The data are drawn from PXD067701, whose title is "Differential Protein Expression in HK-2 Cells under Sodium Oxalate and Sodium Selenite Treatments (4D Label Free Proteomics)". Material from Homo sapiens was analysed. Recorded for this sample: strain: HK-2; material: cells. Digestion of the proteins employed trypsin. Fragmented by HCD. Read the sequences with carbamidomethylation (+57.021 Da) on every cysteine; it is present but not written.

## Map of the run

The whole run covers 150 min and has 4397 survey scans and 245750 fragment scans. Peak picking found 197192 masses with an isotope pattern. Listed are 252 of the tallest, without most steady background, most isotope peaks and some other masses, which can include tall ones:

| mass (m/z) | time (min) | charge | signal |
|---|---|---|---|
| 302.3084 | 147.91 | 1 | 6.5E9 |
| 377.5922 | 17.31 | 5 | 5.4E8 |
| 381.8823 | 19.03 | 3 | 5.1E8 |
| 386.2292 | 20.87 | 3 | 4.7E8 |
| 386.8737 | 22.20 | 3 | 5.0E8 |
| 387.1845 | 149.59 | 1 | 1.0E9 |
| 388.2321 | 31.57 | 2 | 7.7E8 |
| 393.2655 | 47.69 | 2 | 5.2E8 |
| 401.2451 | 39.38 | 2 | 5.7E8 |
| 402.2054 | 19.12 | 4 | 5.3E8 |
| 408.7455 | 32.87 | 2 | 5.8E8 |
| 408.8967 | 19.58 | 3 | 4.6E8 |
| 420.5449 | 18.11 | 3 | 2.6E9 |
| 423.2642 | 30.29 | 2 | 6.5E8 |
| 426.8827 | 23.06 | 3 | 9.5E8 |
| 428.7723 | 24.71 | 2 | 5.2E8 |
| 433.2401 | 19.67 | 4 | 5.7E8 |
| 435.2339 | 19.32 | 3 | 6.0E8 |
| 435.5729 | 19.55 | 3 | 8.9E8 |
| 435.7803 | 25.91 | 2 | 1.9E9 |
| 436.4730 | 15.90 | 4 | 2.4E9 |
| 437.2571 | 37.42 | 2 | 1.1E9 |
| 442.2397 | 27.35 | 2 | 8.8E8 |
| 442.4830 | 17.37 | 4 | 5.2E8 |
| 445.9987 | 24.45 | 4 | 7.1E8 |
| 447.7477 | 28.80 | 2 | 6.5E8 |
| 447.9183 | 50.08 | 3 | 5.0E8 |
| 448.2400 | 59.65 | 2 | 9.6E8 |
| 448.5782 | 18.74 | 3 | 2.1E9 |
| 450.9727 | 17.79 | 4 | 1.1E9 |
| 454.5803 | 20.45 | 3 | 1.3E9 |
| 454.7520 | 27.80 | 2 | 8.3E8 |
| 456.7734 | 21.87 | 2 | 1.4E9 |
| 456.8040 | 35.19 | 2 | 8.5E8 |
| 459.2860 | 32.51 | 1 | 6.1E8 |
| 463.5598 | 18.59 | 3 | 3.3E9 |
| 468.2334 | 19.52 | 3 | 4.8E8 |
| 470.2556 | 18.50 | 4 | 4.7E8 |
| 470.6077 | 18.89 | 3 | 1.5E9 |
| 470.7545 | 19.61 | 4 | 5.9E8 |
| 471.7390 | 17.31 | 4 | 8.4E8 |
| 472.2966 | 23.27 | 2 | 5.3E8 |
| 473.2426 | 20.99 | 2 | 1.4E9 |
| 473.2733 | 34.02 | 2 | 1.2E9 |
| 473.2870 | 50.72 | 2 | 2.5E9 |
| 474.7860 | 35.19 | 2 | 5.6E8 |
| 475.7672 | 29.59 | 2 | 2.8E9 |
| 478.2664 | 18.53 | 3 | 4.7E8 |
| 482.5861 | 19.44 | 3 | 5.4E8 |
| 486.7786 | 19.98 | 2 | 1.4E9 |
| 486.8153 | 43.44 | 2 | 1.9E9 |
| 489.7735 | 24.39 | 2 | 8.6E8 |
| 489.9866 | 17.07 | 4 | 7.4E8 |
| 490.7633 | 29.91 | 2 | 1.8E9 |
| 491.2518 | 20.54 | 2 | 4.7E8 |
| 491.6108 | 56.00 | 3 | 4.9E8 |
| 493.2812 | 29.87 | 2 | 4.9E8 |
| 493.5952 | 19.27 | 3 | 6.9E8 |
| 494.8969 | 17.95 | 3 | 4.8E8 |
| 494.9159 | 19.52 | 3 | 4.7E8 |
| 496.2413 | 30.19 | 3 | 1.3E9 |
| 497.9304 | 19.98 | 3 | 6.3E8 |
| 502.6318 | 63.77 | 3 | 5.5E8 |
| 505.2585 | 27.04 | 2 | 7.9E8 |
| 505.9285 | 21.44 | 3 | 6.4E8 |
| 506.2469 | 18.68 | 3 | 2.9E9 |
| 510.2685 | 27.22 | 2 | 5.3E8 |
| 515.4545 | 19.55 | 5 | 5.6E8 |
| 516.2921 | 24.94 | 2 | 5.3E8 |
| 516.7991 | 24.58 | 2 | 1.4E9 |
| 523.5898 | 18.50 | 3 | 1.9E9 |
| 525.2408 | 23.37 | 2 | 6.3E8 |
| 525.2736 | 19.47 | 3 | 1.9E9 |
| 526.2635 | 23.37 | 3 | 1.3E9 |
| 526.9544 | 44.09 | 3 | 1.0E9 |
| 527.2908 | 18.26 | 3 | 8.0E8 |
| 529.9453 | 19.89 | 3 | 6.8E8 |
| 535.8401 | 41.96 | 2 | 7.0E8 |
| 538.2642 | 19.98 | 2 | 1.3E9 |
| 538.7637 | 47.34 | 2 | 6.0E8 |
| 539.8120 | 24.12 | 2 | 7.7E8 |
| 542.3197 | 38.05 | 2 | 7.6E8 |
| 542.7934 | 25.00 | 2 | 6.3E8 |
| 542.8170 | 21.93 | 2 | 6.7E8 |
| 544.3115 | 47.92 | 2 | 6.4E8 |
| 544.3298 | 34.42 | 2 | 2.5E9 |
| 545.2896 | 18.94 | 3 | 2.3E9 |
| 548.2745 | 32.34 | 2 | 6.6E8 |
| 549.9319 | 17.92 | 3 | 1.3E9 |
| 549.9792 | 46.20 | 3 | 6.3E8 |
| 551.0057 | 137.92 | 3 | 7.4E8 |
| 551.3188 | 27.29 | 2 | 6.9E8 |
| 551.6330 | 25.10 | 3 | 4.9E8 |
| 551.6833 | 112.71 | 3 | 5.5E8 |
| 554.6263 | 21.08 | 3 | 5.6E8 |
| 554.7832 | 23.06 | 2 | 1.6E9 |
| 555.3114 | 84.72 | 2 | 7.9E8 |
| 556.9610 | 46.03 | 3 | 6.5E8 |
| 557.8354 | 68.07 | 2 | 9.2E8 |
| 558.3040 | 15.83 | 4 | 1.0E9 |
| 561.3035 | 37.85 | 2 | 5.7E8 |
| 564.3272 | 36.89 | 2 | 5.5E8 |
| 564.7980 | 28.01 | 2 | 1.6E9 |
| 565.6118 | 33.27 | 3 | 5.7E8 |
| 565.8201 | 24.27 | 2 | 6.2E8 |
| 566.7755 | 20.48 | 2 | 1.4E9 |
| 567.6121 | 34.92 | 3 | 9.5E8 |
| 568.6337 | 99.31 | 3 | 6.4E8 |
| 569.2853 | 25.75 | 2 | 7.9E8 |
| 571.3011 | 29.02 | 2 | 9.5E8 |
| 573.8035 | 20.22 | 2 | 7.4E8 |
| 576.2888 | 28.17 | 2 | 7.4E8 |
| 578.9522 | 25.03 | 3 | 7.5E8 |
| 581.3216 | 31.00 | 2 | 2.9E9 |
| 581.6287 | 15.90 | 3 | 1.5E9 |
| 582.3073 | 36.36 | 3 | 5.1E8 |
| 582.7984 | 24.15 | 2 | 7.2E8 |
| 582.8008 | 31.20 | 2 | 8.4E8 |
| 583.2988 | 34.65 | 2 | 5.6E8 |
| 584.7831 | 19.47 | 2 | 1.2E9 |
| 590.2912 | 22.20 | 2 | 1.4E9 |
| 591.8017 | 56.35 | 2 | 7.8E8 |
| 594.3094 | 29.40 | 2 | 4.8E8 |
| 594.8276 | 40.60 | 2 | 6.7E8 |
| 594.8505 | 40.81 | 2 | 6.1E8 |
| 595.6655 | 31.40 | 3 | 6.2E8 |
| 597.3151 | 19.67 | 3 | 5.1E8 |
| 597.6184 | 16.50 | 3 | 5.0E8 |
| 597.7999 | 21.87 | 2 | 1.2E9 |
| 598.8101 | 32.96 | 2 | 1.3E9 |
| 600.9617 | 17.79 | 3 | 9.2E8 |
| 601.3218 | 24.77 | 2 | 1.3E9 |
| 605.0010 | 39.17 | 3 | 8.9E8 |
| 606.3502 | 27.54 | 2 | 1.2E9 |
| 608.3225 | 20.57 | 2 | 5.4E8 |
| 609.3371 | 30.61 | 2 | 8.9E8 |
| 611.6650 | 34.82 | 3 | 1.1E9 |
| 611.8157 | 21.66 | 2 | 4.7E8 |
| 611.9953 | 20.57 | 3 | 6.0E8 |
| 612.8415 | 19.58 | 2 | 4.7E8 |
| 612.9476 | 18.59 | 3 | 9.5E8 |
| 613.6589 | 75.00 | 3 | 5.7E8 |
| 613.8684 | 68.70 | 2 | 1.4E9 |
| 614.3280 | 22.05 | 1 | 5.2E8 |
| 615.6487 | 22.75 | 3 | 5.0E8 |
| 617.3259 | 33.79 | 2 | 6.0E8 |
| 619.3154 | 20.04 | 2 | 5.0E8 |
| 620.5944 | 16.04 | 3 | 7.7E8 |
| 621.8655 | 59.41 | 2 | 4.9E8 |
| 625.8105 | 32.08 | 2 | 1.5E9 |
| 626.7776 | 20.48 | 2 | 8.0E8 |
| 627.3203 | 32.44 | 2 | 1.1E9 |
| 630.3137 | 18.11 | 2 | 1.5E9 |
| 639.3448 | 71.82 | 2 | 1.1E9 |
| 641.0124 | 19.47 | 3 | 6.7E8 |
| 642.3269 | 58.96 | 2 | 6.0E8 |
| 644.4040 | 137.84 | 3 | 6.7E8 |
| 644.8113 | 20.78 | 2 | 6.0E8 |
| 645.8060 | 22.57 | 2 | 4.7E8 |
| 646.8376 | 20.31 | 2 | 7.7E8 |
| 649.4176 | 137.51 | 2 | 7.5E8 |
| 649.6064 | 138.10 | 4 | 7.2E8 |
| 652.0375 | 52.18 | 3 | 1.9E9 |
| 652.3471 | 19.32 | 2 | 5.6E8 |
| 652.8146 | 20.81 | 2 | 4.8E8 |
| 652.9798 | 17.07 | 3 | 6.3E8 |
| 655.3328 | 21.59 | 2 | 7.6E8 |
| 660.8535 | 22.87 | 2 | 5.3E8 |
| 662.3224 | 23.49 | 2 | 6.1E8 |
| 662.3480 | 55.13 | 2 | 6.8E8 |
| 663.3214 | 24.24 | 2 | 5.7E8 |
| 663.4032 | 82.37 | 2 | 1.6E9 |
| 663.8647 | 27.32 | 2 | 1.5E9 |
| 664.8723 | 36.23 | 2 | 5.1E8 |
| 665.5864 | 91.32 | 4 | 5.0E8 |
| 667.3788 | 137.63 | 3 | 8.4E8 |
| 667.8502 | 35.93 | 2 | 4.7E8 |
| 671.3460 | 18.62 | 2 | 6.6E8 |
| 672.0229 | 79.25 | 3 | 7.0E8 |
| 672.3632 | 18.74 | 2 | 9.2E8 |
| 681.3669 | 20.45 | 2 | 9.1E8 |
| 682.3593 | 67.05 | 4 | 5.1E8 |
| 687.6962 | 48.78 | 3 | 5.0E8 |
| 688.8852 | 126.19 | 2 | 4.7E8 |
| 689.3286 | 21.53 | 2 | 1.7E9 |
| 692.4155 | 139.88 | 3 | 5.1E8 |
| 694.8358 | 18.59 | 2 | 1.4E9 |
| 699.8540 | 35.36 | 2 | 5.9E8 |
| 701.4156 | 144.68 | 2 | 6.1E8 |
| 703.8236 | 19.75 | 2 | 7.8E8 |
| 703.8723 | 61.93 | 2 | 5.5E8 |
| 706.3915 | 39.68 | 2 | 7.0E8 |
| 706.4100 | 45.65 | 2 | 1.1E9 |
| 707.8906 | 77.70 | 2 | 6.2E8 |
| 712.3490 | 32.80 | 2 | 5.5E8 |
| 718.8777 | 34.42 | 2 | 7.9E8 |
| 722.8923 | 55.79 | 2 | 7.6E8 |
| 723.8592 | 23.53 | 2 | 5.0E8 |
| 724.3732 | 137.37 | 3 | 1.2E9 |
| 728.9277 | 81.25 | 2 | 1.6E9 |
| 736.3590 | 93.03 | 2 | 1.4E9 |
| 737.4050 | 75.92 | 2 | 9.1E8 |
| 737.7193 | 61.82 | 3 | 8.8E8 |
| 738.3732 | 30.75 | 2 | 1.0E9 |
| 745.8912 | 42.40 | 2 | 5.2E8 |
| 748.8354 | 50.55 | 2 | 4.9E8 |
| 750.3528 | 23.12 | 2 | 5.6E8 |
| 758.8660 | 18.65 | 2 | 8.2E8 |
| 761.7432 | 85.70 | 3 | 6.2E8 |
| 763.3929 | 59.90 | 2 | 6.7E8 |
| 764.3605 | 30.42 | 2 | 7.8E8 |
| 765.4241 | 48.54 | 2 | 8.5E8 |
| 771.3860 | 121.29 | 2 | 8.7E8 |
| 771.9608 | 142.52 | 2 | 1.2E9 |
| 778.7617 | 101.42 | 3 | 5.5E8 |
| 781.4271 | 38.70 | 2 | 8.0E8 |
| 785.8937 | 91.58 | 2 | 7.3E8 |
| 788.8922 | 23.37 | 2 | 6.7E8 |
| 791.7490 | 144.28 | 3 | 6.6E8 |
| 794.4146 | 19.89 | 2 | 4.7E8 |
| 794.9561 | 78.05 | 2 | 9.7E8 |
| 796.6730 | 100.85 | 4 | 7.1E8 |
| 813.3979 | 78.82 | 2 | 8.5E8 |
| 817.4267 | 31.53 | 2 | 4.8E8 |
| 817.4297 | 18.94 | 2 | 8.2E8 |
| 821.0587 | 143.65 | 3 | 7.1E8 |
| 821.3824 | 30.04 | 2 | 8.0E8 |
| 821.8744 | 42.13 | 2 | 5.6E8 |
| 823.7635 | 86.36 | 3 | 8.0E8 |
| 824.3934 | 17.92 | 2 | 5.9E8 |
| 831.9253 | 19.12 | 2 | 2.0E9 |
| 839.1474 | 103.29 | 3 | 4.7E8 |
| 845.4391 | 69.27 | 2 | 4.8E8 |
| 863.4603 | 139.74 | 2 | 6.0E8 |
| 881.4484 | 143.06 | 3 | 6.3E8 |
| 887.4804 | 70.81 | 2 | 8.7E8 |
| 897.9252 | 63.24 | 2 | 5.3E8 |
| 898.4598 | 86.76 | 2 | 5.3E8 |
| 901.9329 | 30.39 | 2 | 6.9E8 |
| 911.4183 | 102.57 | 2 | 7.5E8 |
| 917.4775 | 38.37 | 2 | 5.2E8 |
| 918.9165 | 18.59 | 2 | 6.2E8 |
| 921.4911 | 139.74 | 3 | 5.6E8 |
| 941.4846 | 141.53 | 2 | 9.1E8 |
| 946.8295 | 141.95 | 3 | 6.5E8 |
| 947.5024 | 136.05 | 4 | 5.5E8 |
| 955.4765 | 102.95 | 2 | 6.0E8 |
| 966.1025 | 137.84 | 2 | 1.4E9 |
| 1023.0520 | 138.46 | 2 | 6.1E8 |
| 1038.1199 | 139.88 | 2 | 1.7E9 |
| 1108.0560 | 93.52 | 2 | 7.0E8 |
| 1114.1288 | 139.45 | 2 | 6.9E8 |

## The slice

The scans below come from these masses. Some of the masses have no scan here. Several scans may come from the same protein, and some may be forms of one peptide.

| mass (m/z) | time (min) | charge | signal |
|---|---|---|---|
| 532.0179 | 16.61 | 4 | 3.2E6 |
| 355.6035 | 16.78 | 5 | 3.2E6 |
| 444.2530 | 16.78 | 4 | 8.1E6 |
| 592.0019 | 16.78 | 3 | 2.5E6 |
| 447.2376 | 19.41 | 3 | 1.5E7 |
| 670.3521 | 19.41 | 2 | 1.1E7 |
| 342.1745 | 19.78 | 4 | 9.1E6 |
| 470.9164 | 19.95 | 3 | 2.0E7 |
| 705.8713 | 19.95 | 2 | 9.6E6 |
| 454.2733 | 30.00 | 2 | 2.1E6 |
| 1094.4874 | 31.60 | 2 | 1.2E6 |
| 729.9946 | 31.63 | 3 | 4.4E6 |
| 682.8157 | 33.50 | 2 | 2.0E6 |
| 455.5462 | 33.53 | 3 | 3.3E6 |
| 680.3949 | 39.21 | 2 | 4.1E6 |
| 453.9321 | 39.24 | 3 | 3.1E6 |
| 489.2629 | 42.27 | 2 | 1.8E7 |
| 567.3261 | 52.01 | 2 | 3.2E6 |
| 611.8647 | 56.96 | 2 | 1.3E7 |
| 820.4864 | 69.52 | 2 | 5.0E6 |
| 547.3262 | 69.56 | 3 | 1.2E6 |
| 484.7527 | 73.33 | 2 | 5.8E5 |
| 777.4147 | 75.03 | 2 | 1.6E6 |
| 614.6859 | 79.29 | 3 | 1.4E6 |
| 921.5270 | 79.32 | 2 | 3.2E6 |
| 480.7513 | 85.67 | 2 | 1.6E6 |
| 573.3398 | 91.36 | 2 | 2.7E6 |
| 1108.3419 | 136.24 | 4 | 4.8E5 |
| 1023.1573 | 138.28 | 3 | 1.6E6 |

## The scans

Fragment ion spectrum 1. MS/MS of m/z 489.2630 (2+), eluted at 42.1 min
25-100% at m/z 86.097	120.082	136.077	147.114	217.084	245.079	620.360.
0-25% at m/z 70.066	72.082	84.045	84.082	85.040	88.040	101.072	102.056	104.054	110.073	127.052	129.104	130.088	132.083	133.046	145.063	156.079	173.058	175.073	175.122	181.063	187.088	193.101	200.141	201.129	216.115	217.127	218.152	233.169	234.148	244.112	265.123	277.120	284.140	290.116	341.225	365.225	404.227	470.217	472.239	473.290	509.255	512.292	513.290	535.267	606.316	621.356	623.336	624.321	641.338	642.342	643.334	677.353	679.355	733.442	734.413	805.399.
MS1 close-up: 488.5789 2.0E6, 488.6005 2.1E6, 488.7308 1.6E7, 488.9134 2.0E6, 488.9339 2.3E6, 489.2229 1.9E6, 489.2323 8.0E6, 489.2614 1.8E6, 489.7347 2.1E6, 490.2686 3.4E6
Call: DEIFGQLR
Conf.: 0.95
Protein: H/ACA ribonucleoprotein complex subunit 1 (GAR1, Q9NY12)
Ions assigned: 84.045 [E-H2O immonium]; 86.097 [L/I immonium]; 88.040 [a1]; 101.072 [Q immonium]; 102.056 [E immonium]; 120.082 [F immonium]; 175.122 [y1]; 217.084 [a2]; 245.079 [b2]; 473.290 [y4]; 620.360 [y5]; 733.442 [y6]

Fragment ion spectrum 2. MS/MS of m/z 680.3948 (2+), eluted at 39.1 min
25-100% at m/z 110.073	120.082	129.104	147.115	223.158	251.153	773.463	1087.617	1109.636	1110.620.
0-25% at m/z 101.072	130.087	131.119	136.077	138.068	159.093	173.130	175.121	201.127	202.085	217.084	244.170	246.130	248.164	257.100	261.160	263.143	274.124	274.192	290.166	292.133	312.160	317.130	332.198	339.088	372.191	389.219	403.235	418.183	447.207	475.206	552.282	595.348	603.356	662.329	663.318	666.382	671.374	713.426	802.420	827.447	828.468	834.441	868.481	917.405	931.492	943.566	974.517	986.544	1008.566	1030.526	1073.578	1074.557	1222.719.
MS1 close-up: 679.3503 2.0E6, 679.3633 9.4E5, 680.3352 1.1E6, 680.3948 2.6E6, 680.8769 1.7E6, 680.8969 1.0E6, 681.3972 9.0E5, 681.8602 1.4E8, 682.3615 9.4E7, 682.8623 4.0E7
Call: HITTLQASFLTK
Conf.: 0.99
Protein: Ras-related protein Rab-21 (RAB21, Q9UL25)
Ions assigned: 101.072 [Q immonium]; 110.073 [H immonium]; 120.082 [F immonium]; 129.104 [y1-H2O]; 130.087 [y1-NH3]; 147.115 [y1]; 223.158 [a2]; 248.164 [y2]; 251.153 [b2]; 389.219 [y7-NH3 2+]; 595.348 [y5]; 603.356 [y11-NH3 2+]; 666.382 [y6]; 1109.636 [y10]; 1222.719 [y11]

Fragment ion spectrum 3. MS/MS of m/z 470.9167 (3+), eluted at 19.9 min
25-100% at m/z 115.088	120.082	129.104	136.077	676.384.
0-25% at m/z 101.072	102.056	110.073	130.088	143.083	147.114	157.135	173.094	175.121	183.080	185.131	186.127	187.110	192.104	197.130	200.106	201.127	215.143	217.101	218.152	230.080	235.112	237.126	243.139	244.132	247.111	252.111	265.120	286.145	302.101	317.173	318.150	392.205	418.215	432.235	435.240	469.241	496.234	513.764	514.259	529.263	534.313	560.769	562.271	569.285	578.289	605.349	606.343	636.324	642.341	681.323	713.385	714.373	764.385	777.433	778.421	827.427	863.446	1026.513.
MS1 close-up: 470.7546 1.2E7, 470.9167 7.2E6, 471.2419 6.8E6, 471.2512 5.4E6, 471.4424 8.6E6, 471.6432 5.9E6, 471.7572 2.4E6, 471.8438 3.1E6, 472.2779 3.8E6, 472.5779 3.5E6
Call: AALEAQNALHNMK
Conf.: 0.99
Protein: CUGBP Elav-like family member 1 (CELF1, Q92879)
Ions assigned: 101.072 [Q immonium]; 102.056 [E immonium]; 110.073 [H immonium]; 115.088 [a2]; 129.104 [y1-H2O]; 130.088 [y1-NH3]; 143.083 [b2]; 147.114 [y1]; 392.205 [y3]; 513.764 [y9 2+]; 529.263 [y4]; 569.285 [y10-H2O 2+]; 578.289 [y10 2+]; 642.341 [y5]; 681.323 [b7-NH3]; 713.385 [y6]; 827.427 [y7]; 1026.513 [y9]

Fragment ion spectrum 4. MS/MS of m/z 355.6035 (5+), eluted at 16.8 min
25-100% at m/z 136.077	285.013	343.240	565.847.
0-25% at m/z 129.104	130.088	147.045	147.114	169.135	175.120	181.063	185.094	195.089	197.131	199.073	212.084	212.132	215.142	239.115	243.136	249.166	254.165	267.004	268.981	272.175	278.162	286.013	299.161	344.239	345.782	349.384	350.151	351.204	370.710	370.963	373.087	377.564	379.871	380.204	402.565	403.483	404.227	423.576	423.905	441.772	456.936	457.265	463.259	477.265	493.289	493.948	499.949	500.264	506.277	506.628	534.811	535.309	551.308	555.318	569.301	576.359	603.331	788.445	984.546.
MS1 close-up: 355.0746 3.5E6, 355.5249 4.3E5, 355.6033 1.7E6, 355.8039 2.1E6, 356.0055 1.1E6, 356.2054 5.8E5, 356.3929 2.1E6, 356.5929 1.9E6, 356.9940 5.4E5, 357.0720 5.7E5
Call: YLETHPRPPKPDPVK
Conf.: 0.90
Protein: Metastasis-associated protein MTA1 (MTA1, Q13330)
Ions assigned: 129.104 [y1-H2O]; 130.088 [y1-NH3]; 136.077 [Y immonium]; 147.114 [y1]; 249.166 [a2]; 278.162 [y5 2+]; 343.240 [y3]; 377.564 [y10 3+]; 456.936 [y12 3+]; 499.949 [y13 3+]; 555.318 [y5]; 565.847 [y10 2+]

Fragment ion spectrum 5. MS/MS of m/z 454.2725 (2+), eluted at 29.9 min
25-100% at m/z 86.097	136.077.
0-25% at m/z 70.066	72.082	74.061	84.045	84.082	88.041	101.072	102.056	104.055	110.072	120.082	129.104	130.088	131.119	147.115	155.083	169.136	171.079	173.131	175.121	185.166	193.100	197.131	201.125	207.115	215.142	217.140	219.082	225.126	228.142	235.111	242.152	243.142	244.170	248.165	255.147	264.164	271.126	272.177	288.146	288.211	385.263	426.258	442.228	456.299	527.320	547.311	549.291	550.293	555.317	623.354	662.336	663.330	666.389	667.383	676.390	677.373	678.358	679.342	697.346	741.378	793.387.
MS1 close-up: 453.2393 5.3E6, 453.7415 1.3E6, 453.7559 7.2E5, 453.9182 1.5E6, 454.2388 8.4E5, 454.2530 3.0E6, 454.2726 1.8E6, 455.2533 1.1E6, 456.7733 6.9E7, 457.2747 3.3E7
Call: unidentified

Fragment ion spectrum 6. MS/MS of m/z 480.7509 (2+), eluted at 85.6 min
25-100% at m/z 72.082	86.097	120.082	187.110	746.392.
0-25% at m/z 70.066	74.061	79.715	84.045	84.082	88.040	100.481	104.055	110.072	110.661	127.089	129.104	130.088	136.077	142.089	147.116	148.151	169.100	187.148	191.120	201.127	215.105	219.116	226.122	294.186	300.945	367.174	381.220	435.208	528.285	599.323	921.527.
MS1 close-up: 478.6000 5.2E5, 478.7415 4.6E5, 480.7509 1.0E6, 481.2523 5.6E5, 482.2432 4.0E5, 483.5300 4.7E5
Call: DVFAFSFK
Conf.: 0.99
Protein: Contactin-associated protein 1 (CNTNAP1, P78357)
Ions assigned: 72.082 [V immonium]; 84.082 [K-NH3 immonium]; 88.040 [a1]; 120.082 [F immonium]; 129.104 [y1-H2O]; 130.088 [y1-NH3]; 147.116 [y1]; 187.110 [a2]; 191.120 [internal FA-CO]; 215.105 [b2]; 219.116 [internal FA]; 294.186 [y2]; 381.220 [y3]; 528.285 [y4]; 599.323 [y5]; 746.392 [y6]

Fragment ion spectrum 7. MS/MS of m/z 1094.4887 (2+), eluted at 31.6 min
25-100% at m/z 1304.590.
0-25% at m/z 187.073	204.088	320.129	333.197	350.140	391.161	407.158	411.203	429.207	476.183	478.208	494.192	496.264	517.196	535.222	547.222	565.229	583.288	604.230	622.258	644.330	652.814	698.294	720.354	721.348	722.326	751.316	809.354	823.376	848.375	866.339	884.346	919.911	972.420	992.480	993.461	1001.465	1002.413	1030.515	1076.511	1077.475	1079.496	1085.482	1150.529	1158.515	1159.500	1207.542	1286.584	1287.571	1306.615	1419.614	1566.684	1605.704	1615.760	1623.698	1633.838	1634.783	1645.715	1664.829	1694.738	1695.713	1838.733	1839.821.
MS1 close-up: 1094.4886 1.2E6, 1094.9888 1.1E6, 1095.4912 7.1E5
Call: DAYGSAGFDPGASGSQHSYWK
Conf.: 0.99
Protein: DnaJ homolog subfamily A member 3, mitochondrial (DNAJA3, Q96EY1)
Ions assigned: 187.073 [b2]; 333.197 [y2]; 350.140 [b3]; 391.161 [internal AGFD]; 407.158 [b4]; 476.183 [b5-H2O]; 494.192 [b5]; 496.264 [y3]; 547.222 [b6-H2O]; 565.229 [b6]; 583.288 [y4]; 604.230 [b7-H2O]; 622.258 [b7]; 652.814 [y12 2+]; 720.354 [y5]; 751.316 [b8-H2O]; 866.339 [b9-H2O]; 884.346 [b9]; 919.911 [y18 2+]; 1079.496 [y9]; 1085.482 [parent-H2O 2+]; 1150.529 [y10]; 1207.542 [y11]; 1286.584 [y12-H2O]; 1287.571 [y12-NH3]; 1304.590 [y12]; 1419.614 [y13]; 1566.684 [y14]; 1605.704 [y15-H2O]; 1623.698 [y15]; 1694.738 [y16]; 1838.733 [b19-NH3]

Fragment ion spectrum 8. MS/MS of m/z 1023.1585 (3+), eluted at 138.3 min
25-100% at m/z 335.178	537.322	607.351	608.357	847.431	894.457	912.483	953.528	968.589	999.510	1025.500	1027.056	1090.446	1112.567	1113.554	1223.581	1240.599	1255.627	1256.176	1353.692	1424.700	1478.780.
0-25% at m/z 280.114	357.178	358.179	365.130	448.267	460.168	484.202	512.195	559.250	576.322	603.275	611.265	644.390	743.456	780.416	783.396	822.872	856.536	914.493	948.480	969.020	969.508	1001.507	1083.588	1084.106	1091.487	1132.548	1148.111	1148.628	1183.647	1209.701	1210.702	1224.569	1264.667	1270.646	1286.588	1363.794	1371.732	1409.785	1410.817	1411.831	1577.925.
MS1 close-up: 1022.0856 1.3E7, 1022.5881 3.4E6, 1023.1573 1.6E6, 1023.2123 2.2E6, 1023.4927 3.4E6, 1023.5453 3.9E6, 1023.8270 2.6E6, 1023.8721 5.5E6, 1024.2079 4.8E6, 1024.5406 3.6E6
Call: CFGFVSYDNPVSAQAAIQSMNGFQIGMK
Conf.: 0.90
Protein: CUGBP Elav-like family member 1 (CELF1, Q92879)
Ions assigned: 280.114 [a2]; 335.178 [y3]; 365.130 [b3]; 448.267 [y4]; 484.202 [a4]; 512.195 [b4]; 576.322 [y5]; 611.265 [b5]; 780.416 [y7]; 894.457 [y8]; 1025.500 [y9]; 1090.446 [b9]; 1223.581 [y11-NH3]; 1240.599 [y11]; 1286.588 [b11]; 1353.692 [y12]; 1424.700 [y13]

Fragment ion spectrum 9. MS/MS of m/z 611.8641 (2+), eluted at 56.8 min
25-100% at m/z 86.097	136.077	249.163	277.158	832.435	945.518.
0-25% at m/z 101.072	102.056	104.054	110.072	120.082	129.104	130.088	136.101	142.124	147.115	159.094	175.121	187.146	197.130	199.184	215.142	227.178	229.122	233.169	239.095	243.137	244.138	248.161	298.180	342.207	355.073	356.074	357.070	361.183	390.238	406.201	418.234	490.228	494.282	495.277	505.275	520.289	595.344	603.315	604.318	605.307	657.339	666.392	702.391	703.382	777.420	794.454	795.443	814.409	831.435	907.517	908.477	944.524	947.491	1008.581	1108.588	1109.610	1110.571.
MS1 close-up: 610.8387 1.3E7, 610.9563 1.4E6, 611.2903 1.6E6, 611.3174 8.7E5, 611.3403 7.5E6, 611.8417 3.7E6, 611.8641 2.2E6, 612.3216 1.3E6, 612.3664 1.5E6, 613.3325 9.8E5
Against scan 2, the neutral mass is about 137.06 Da lighter. Shared peaks include that scan's y1, y2, y5 and y6.
Call: ITTLQASFLTK
Conf.: 0.95
Protein: Ras-related protein Rab-21 (RAB21, Q9UL25)
Ions assigned: 86.097 [L/I immonium]; 101.072 [Q immonium]; 120.082 [F immonium]; 129.104 [y1-H2O]; 130.088 [y1-NH3]; 147.115 [y1]; 187.146 [a2]; 197.130 [b2-H2O]; 215.142 [b2]; 248.161 [y2]; 298.180 [y5 2+]; 595.344 [y5]; 666.392 [y6]; 777.420 [y7-NH3]; 794.454 [y7]; 907.517 [y8]; 1008.581 [y9]; 1109.610 [y10]

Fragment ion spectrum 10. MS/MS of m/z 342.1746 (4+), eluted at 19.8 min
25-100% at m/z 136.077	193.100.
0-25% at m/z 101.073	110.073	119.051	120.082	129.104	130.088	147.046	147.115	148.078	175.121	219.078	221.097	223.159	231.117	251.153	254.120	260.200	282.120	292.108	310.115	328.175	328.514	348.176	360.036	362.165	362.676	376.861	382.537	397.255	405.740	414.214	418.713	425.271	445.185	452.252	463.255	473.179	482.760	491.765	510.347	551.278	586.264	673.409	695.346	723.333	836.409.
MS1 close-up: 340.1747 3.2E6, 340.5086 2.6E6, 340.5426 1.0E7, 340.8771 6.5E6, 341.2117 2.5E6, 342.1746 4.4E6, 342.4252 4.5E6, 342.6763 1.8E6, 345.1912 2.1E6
Call: YGYGDHYIHIK
Conf.: 0.99
Protein: DnaJ homolog subfamily A member 3, mitochondrial (DNAJA3, Q96EY1)
Ions assigned: 110.073 [H immonium]; 129.104 [y1-H2O]; 130.088 [y1-NH3]; 136.077 [Y immonium]; 147.115 [y1]; 193.100 [a2]; 221.097 [b2]; 223.159 [internal IH-CO]; 251.153 [internal IH]; 260.200 [y2]; 328.175 [y8 3+]; 382.537 [y9 3+]; 405.740 [y6 2+]; 463.255 [y7 2+]; 482.760 [y8-H2O 2+]; 491.765 [y8 2+]; 510.347 [y4]; 551.278 [internal HYIH]; 673.409 [y5]

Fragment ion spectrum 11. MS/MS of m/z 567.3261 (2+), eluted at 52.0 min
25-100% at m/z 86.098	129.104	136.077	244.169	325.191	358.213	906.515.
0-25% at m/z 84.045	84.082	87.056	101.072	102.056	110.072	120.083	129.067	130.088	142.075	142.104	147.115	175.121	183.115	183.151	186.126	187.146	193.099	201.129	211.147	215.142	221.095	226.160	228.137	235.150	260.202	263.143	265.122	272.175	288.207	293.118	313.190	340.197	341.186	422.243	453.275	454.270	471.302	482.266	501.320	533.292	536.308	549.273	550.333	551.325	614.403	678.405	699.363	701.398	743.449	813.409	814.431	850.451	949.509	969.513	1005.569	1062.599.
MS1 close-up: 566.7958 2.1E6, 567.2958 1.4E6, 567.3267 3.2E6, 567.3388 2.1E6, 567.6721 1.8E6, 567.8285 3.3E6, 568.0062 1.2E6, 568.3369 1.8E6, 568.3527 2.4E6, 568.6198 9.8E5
Call: GAVYEINVLR
Conf.: 0.99
Protein: CUGBP Elav-like family member 1 (CELF1, Q92879)
Ions assigned: 84.045 [E-H2O immonium]; 86.098 [L/I immonium]; 87.056 [N immonium]; 101.072 [a2]; 102.056 [E immonium]; 129.067 [b2]; 136.077 [Y immonium]; 175.121 [y1]; 228.137 [b3]; 288.207 [y2]; 501.320 [y4]; 614.403 [y5]; 743.449 [y6]; 906.515 [y7]

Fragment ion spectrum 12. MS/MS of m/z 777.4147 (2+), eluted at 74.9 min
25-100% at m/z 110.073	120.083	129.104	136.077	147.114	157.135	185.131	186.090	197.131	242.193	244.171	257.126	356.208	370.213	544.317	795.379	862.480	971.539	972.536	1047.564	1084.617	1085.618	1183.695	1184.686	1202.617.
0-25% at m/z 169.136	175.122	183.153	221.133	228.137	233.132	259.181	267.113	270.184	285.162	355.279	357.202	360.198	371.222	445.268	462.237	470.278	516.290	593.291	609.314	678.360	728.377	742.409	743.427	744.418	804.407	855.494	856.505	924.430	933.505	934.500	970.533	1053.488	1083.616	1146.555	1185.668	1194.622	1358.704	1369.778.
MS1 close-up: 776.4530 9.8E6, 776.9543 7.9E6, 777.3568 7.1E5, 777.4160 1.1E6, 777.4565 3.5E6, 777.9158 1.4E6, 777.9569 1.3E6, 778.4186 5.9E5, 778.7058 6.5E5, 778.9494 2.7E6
Call: VPYFNAPVYLENK
Conf.: 0.90
Protein: H/ACA ribonucleoprotein complex subunit 1 (GAR1, Q9NY12)
Ions assigned: 120.083 [F immonium]; 129.104 [y1-H2O]; 136.077 [Y immonium]; 147.114 [y1]; 169.136 [a2]; 197.131 [b2]; 360.198 [b3]; 862.480 [y7]; 1047.564 [y9]; 1194.622 [y10]

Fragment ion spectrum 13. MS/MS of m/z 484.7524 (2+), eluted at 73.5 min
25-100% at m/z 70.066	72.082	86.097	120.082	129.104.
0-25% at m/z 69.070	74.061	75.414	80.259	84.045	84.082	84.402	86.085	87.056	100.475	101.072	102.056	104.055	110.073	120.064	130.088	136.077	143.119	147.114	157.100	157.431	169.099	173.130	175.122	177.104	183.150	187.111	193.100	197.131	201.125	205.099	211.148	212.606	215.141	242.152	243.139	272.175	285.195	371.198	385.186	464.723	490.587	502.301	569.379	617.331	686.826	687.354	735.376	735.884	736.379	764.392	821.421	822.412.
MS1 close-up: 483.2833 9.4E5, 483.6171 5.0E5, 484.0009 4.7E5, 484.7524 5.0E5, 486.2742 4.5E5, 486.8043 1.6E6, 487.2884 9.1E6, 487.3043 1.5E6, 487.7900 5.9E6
Call: FGFDDLVR
Conf.: 0.80
Protein: HCLS1-associated protein X-1 (HAX1, O00165), if the peptide is right
Ions assigned: 72.082 [V immonium]; 86.097 [L/I immonium]; 120.082 [F immonium]; 175.122 [y1]; 177.104 [a2]; 205.099 [b2]; 243.139 [y4-NH3 2+]; 502.301 [y4]; 617.331 [y5]; 764.392 [y6]; 821.421 [y7]

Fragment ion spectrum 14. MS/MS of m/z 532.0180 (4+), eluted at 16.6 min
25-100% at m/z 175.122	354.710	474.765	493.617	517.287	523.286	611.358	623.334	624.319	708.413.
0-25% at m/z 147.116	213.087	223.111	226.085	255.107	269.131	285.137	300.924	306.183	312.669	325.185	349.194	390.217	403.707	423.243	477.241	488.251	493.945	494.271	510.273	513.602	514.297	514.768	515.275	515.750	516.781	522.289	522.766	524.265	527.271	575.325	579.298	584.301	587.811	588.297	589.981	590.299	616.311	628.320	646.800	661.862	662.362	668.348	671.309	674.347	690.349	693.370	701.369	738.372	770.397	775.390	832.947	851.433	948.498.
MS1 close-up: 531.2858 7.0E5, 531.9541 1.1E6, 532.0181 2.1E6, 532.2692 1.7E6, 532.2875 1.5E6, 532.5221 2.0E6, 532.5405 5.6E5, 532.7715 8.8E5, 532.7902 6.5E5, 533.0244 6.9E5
Call: NQDTQHGVANGASHPPPLER
Conf.: 0.90
Protein: Protein furry homolog-like (FRYL, O94915)
Ions assigned: 175.122 [y1]; 226.085 [b2-NH3]; 306.183 [y5 2+]; 354.710 [y6 2+]; 423.243 [y7 2+]; 513.602 [y15 3+]; 514.297 [y4]; 579.298 [y11-NH3 2+]; 587.811 [y11 2+]; 589.981 [y17 3+]; 611.358 [y5]; 623.334 [y12 2+]; 628.320 [y18 3+]; 701.369 [y14 2+]; 708.413 [y6]

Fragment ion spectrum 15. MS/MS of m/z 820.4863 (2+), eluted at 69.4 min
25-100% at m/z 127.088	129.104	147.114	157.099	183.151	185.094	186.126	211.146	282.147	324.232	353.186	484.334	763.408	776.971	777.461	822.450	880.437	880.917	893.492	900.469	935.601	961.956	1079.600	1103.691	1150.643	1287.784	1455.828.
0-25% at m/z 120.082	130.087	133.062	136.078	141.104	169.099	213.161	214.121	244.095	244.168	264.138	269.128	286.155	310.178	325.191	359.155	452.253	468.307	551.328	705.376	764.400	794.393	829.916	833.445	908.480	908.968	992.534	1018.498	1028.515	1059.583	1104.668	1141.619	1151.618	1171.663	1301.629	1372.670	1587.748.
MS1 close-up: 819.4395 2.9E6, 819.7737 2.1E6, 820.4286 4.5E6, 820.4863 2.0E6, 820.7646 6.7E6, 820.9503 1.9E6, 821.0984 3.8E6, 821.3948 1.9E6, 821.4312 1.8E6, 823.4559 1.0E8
Call: SPPAPSPAPPAISPIIK
Conf.: 0.90
Protein: Cdc42 effector protein 1 (CDC42EP1, Q00587)
Ions assigned: 129.104 [y1-H2O]; 130.087 [y1-NH3]; 147.114 [y1]; 157.099 [a2]; 185.094 [b2]; 264.138 [b3-H2O]; 282.147 [b3]; 324.232 [internal PII]; 325.191 [a4]; 353.186 [b4]; 468.307 [y9 2+]; 776.971 [y16 2+]; 935.601 [y9]; 1103.691 [y11]; 1287.784 [y13]

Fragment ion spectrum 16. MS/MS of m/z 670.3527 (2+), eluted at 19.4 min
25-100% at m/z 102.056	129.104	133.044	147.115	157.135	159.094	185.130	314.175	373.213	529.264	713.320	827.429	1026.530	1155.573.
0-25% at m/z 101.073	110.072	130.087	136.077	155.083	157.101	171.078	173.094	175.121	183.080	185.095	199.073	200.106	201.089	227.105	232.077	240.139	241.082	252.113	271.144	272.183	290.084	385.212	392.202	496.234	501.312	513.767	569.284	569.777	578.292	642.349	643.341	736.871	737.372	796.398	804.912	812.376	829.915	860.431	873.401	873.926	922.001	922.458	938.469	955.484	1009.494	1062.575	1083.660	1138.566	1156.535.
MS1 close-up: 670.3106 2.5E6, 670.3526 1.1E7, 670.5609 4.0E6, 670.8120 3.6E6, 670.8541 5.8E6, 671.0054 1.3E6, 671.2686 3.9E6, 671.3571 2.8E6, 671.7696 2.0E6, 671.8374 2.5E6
Against scan 3, this peptide measures about 71.04 Da lighter. Recurring here: scan 3's y1, y3, y4, y5, y7, y9, y9 2+ and y10 2+.
Call: ALEAQNALHNMK
Conf.: 0.99
Protein: CUGBP Elav-like family member 1 (CELF1, Q92879)
Ions assigned: 101.073 [Q immonium]; 102.056 [E immonium]; 110.072 [H immonium]; 129.104 [y1-H2O]; 130.087 [y1-NH3]; 147.115 [y1]; 157.135 [a2]; 173.094 [internal EA-CO]; 183.080 [internal EA-H2O]; 185.130 [b2]; 200.106 [internal AQ]; 201.089 [internal EA]; 252.113 [internal HN]; 314.175 [b3]; 385.212 [b4]; 392.202 [y3]; 513.767 [y9 2+]; 529.264 [y4]; 569.284 [y10-H2O 2+]; 569.777 [y10-NH3 2+]; 578.292 [y10 2+]; 642.349 [y5]; 827.429 [y7]; 938.469 [y8-NH3]; 955.484 [y8]; 1009.494 [y9-NH3]; 1026.530 [y9]; 1155.573 [y10]

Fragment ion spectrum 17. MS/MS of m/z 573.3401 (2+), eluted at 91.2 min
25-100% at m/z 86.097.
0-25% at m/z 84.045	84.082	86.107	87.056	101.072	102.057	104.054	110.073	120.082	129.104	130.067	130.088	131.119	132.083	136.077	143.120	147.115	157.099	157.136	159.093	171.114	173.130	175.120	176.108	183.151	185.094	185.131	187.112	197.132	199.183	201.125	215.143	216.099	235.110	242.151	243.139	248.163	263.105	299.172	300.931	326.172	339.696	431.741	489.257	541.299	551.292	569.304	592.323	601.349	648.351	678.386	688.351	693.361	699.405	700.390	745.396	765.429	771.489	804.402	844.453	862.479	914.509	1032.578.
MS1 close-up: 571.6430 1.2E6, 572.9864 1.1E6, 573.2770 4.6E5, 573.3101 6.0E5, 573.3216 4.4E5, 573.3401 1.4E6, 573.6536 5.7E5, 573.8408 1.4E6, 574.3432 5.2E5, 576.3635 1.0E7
Call: IGIPSPSSLFK
Conf.: 0.99
Protein: Protein furry homolog-like (FRYL, O94915)
Ions assigned: 84.082 [K-NH3 immonium]; 86.097 [L/I immonium]; 120.082 [F immonium]; 129.104 [y1-H2O]; 130.088 [y1-NH3]; 143.120 [a2]; 147.115 [y1]; 157.099 [internal PS-CO]; 171.114 [b2]; 173.130 [internal SL-CO]; 185.094 [internal PS]; 201.125 [internal SL]; 339.696 [y6 2+]; 431.741 [y8 2+]; 678.386 [y6]; 765.429 [y7]; 844.453 [y8-H2O]; 862.479 [y8]; 1032.578 [y10]

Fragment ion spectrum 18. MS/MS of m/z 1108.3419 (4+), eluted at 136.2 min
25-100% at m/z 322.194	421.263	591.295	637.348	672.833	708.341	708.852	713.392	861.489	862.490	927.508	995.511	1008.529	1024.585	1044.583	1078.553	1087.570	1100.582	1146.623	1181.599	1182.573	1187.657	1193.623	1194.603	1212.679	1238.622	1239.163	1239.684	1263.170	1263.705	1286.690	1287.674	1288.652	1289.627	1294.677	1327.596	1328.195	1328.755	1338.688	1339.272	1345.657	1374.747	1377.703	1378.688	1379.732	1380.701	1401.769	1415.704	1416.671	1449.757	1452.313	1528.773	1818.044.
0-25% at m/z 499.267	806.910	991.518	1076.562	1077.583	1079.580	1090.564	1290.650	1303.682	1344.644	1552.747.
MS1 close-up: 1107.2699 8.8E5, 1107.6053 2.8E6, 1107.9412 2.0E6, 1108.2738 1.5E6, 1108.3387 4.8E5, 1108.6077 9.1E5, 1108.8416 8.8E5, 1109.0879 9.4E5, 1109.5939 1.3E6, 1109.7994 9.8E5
Call: LAHVSEPSTCVYALTFETPLVCHPHALLVYPTLPEALQR
Conf.: 0.90
Protein: N-acetylglucosamine-1-phosphotransferase subunit gamma (GNPTG, Q9UJJ9)
Ions assigned: 322.194 [b3]; 421.263 [b4]; 591.295 [b11 2+]; 637.348 [b6]; 672.833 [b12 2+]; 708.341 [b13 2+]; 713.392 [y6]; 927.508 [y8]; 1024.585 [y9]; 1181.599 [b11]; 1187.657 [y10]; 1212.679 [y21 2+]; 1238.622 [b22 2+]; 1263.170 [y22 2+]; 1286.690 [y11]; 1344.644 [b12]; 1345.657 [b12 M+1]; 1415.704 [b13]; 1528.773 [b14]; 1818.044 [y16]

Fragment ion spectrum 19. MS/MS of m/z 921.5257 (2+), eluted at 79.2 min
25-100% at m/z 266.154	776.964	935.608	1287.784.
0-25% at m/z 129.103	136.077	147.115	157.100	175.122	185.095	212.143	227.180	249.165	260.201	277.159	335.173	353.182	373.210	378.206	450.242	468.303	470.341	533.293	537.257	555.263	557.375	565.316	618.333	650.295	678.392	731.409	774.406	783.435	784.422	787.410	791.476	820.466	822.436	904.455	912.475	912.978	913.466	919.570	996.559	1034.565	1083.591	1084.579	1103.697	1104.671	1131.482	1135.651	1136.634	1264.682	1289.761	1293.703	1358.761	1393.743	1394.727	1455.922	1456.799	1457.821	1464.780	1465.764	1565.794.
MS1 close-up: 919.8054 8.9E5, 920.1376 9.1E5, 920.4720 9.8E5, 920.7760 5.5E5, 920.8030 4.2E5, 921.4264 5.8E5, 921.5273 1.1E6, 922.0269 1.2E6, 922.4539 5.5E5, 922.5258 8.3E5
Against scan 15, the neutral mass is about 202.08 Da heavier. The peaks in common include that scan's y1, y9, y9 2+, y11, y13 and y16 2+. Moved by the same mass: scan 15's b4 to 555.263 (b6 here).
Call: MASPPAPSPAPPAISPIIK
Conf.: 0.99
Protein: Cdc42 effector protein 1 (CDC42EP1, Q00587)
Ions assigned: 129.103 [y1-H2O]; 147.115 [y1]; 260.201 [y2]; 266.154 [internal PPA]; 450.242 [internal PPAPS]; 468.303 [y9 2+]; 470.341 [y4]; 537.257 [b6-H2O]; 555.263 [b6]; 557.375 [y5]; 776.964 [y16 2+]; 820.466 [y17 2+]; 935.608 [y9]; 1103.697 [y11]; 1287.784 [y13]

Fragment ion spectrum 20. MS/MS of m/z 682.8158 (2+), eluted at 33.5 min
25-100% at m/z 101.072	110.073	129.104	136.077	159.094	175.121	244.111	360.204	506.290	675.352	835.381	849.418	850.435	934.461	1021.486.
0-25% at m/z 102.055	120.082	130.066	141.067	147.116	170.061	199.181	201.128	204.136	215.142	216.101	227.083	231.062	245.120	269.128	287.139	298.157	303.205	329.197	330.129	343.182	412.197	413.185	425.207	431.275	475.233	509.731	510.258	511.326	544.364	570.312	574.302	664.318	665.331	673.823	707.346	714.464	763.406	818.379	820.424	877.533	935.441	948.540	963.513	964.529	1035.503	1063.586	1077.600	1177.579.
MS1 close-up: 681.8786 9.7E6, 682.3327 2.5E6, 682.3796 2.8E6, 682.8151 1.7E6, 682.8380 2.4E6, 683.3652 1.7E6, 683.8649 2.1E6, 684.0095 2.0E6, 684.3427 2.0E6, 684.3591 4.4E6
Call: DDVWPMDPHPR
Conf.: 0.98
Protein: HCLS1-associated protein X-1 (HAX1, O00165)
Ions assigned: 110.073 [H immonium]; 159.094 [W immonium]; 175.121 [y1]; 231.062 [b2]; 330.129 [b3]; 425.207 [y7 2+]; 506.290 [y4]; 509.731 [y8-NH3 2+]; 849.418 [y7]; 1035.503 [y8]

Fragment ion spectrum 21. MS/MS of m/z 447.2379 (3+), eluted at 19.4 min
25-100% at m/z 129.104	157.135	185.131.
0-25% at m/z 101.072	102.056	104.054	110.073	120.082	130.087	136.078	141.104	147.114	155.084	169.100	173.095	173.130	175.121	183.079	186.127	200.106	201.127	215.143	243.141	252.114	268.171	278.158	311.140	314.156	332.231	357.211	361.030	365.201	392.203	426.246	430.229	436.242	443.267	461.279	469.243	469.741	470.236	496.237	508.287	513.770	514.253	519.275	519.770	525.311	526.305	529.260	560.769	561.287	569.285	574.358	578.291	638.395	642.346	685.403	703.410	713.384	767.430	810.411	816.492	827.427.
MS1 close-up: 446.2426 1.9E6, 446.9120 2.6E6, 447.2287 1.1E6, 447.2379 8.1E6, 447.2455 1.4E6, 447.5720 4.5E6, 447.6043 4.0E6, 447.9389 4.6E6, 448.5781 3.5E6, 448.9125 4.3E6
Same neutral mass as scan 16, at another charge and at about the same time. The peaks in common include scan 16's b2, y1, y3, y4, y5, y7, y9 2+ and y10 2+.
Call: ALEAQNALHNMK
Conf.: 0.99
Protein: CUGBP Elav-like family member 1 (CELF1, Q92879)
Ions assigned: 101.072 [Q immonium]; 102.056 [E immonium]; 104.054 [M immonium]; 110.073 [H immonium]; 129.104 [y1-H2O]; 130.087 [y1-NH3]; 147.114 [y1]; 157.135 [a2]; 185.131 [b2]; 200.106 [internal AQ]; 252.114 [internal HN]; 278.158 [y2]; 392.203 [y3]; 469.741 [y8-NH3 2+]; 496.237 [internal LHNM]; 513.770 [y9 2+]; 529.260 [y4]; 569.285 [y10-H2O 2+]; 578.291 [y10 2+]; 642.346 [y5]; 713.384 [y6]; 810.411 [y7-NH3]; 827.427 [y7]

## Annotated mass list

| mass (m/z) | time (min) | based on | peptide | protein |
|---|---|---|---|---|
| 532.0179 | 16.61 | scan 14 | NQDTQHGVANGASHPPPLER | FRYL |
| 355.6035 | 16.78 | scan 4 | YLETHPRPPKPDPVK | MTA1 |
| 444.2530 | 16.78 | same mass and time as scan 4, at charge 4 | YLETHPRPPKPDPVK | MTA1 |
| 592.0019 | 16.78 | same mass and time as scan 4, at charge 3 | YLETHPRPPKPDPVK | MTA1 |
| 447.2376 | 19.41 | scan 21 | ALEAQNALHNMK | CELF1 |
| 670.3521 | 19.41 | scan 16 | ALEAQNALHNMK | CELF1 |
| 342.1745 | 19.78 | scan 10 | YGYGDHYIHIK | DNAJA3 |
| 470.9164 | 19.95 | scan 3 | AALEAQNALHNMK | CELF1 |
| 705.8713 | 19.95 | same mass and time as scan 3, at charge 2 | AALEAQNALHNMK | CELF1 |
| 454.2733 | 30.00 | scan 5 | not assigned | - |
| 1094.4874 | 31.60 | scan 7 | DAYGSAGFDPGASGSQHSYWK | DNAJA3 |
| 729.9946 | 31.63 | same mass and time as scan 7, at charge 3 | DAYGSAGFDPGASGSQHSYWK | DNAJA3 |
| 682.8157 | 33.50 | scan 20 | DDVWPMDPHPR | HAX1 |
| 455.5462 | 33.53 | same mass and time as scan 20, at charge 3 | DDVWPMDPHPR | HAX1 |
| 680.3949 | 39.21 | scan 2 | HITTLQASFLTK | RAB21 |
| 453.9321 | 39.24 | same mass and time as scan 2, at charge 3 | HITTLQASFLTK | RAB21 |
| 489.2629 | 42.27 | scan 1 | DEIFGQLR | GAR1 |
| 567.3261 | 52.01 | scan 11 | GAVYEINVLR | CELF1 |
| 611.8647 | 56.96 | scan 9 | ITTLQASFLTK | RAB21 |
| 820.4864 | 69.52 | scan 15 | SPPAPSPAPPAISPIIK | CDC42EP1 |
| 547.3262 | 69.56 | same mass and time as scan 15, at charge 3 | SPPAPSPAPPAISPIIK | CDC42EP1 |
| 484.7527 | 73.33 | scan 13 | FGFDDLVR (uncertain) | HAX1, if the peptide is right |
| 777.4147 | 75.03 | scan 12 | VPYFNAPVYLENK | GAR1 |
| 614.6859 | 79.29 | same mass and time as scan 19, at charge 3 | MASPPAPSPAPPAISPIIK | CDC42EP1 |
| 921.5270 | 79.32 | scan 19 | MASPPAPSPAPPAISPIIK | CDC42EP1 |
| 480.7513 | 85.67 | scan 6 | DVFAFSFK | CNTNAP1 |
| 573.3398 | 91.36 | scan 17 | IGIPSPSSLFK | FRYL |
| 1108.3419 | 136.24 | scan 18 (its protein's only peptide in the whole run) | LAHVSEPSTCVYALTFETPLVCHPHALLVYPTLPEALQR | GNPTG (rests on one peptide) |
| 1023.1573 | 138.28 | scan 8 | CFGFVSYDNPVSAQAAIQSMNGFQIGMK | CELF1 |

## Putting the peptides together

- Scans 1 and 12: 2 peptides of H/ACA ribonucleoprotein complex subunit 1 (GAR1, Q9NY12). These scans cover residues 95-107 and 114-121 of its 217 residues.
- Scans 2 and 9: 2 peptides of Ras-related protein Rab-21 (RAB21, Q9UL25). These scans cover residues 48-59 of its 225 residues.
- Scans 3, 8, 11, 16 and 21: 4 peptides of CUGBP Elav-like family member 1 (CELF1, Q92879). These scans cover residues 40-49, 71-83 and 443-470 of its 486 residues.
- Scans 7 and 10: 2 peptides of DnaJ homolog subfamily A member 3, mitochondrial (DNAJA3, Q96EY1). These scans cover residues 155-175 and 399-409 of its 480 residues.
- Scans 14 and 17: 2 peptides of Protein furry homolog-like (FRYL, O94915). These scans cover residues 658-677 and 909-919 of its 3013 residues.
- Scans 15 and 19: 2 peptides of Cdc42 effector protein 1 (CDC42EP1, Q00587). These scans cover residues 99-117 of its 391 residues.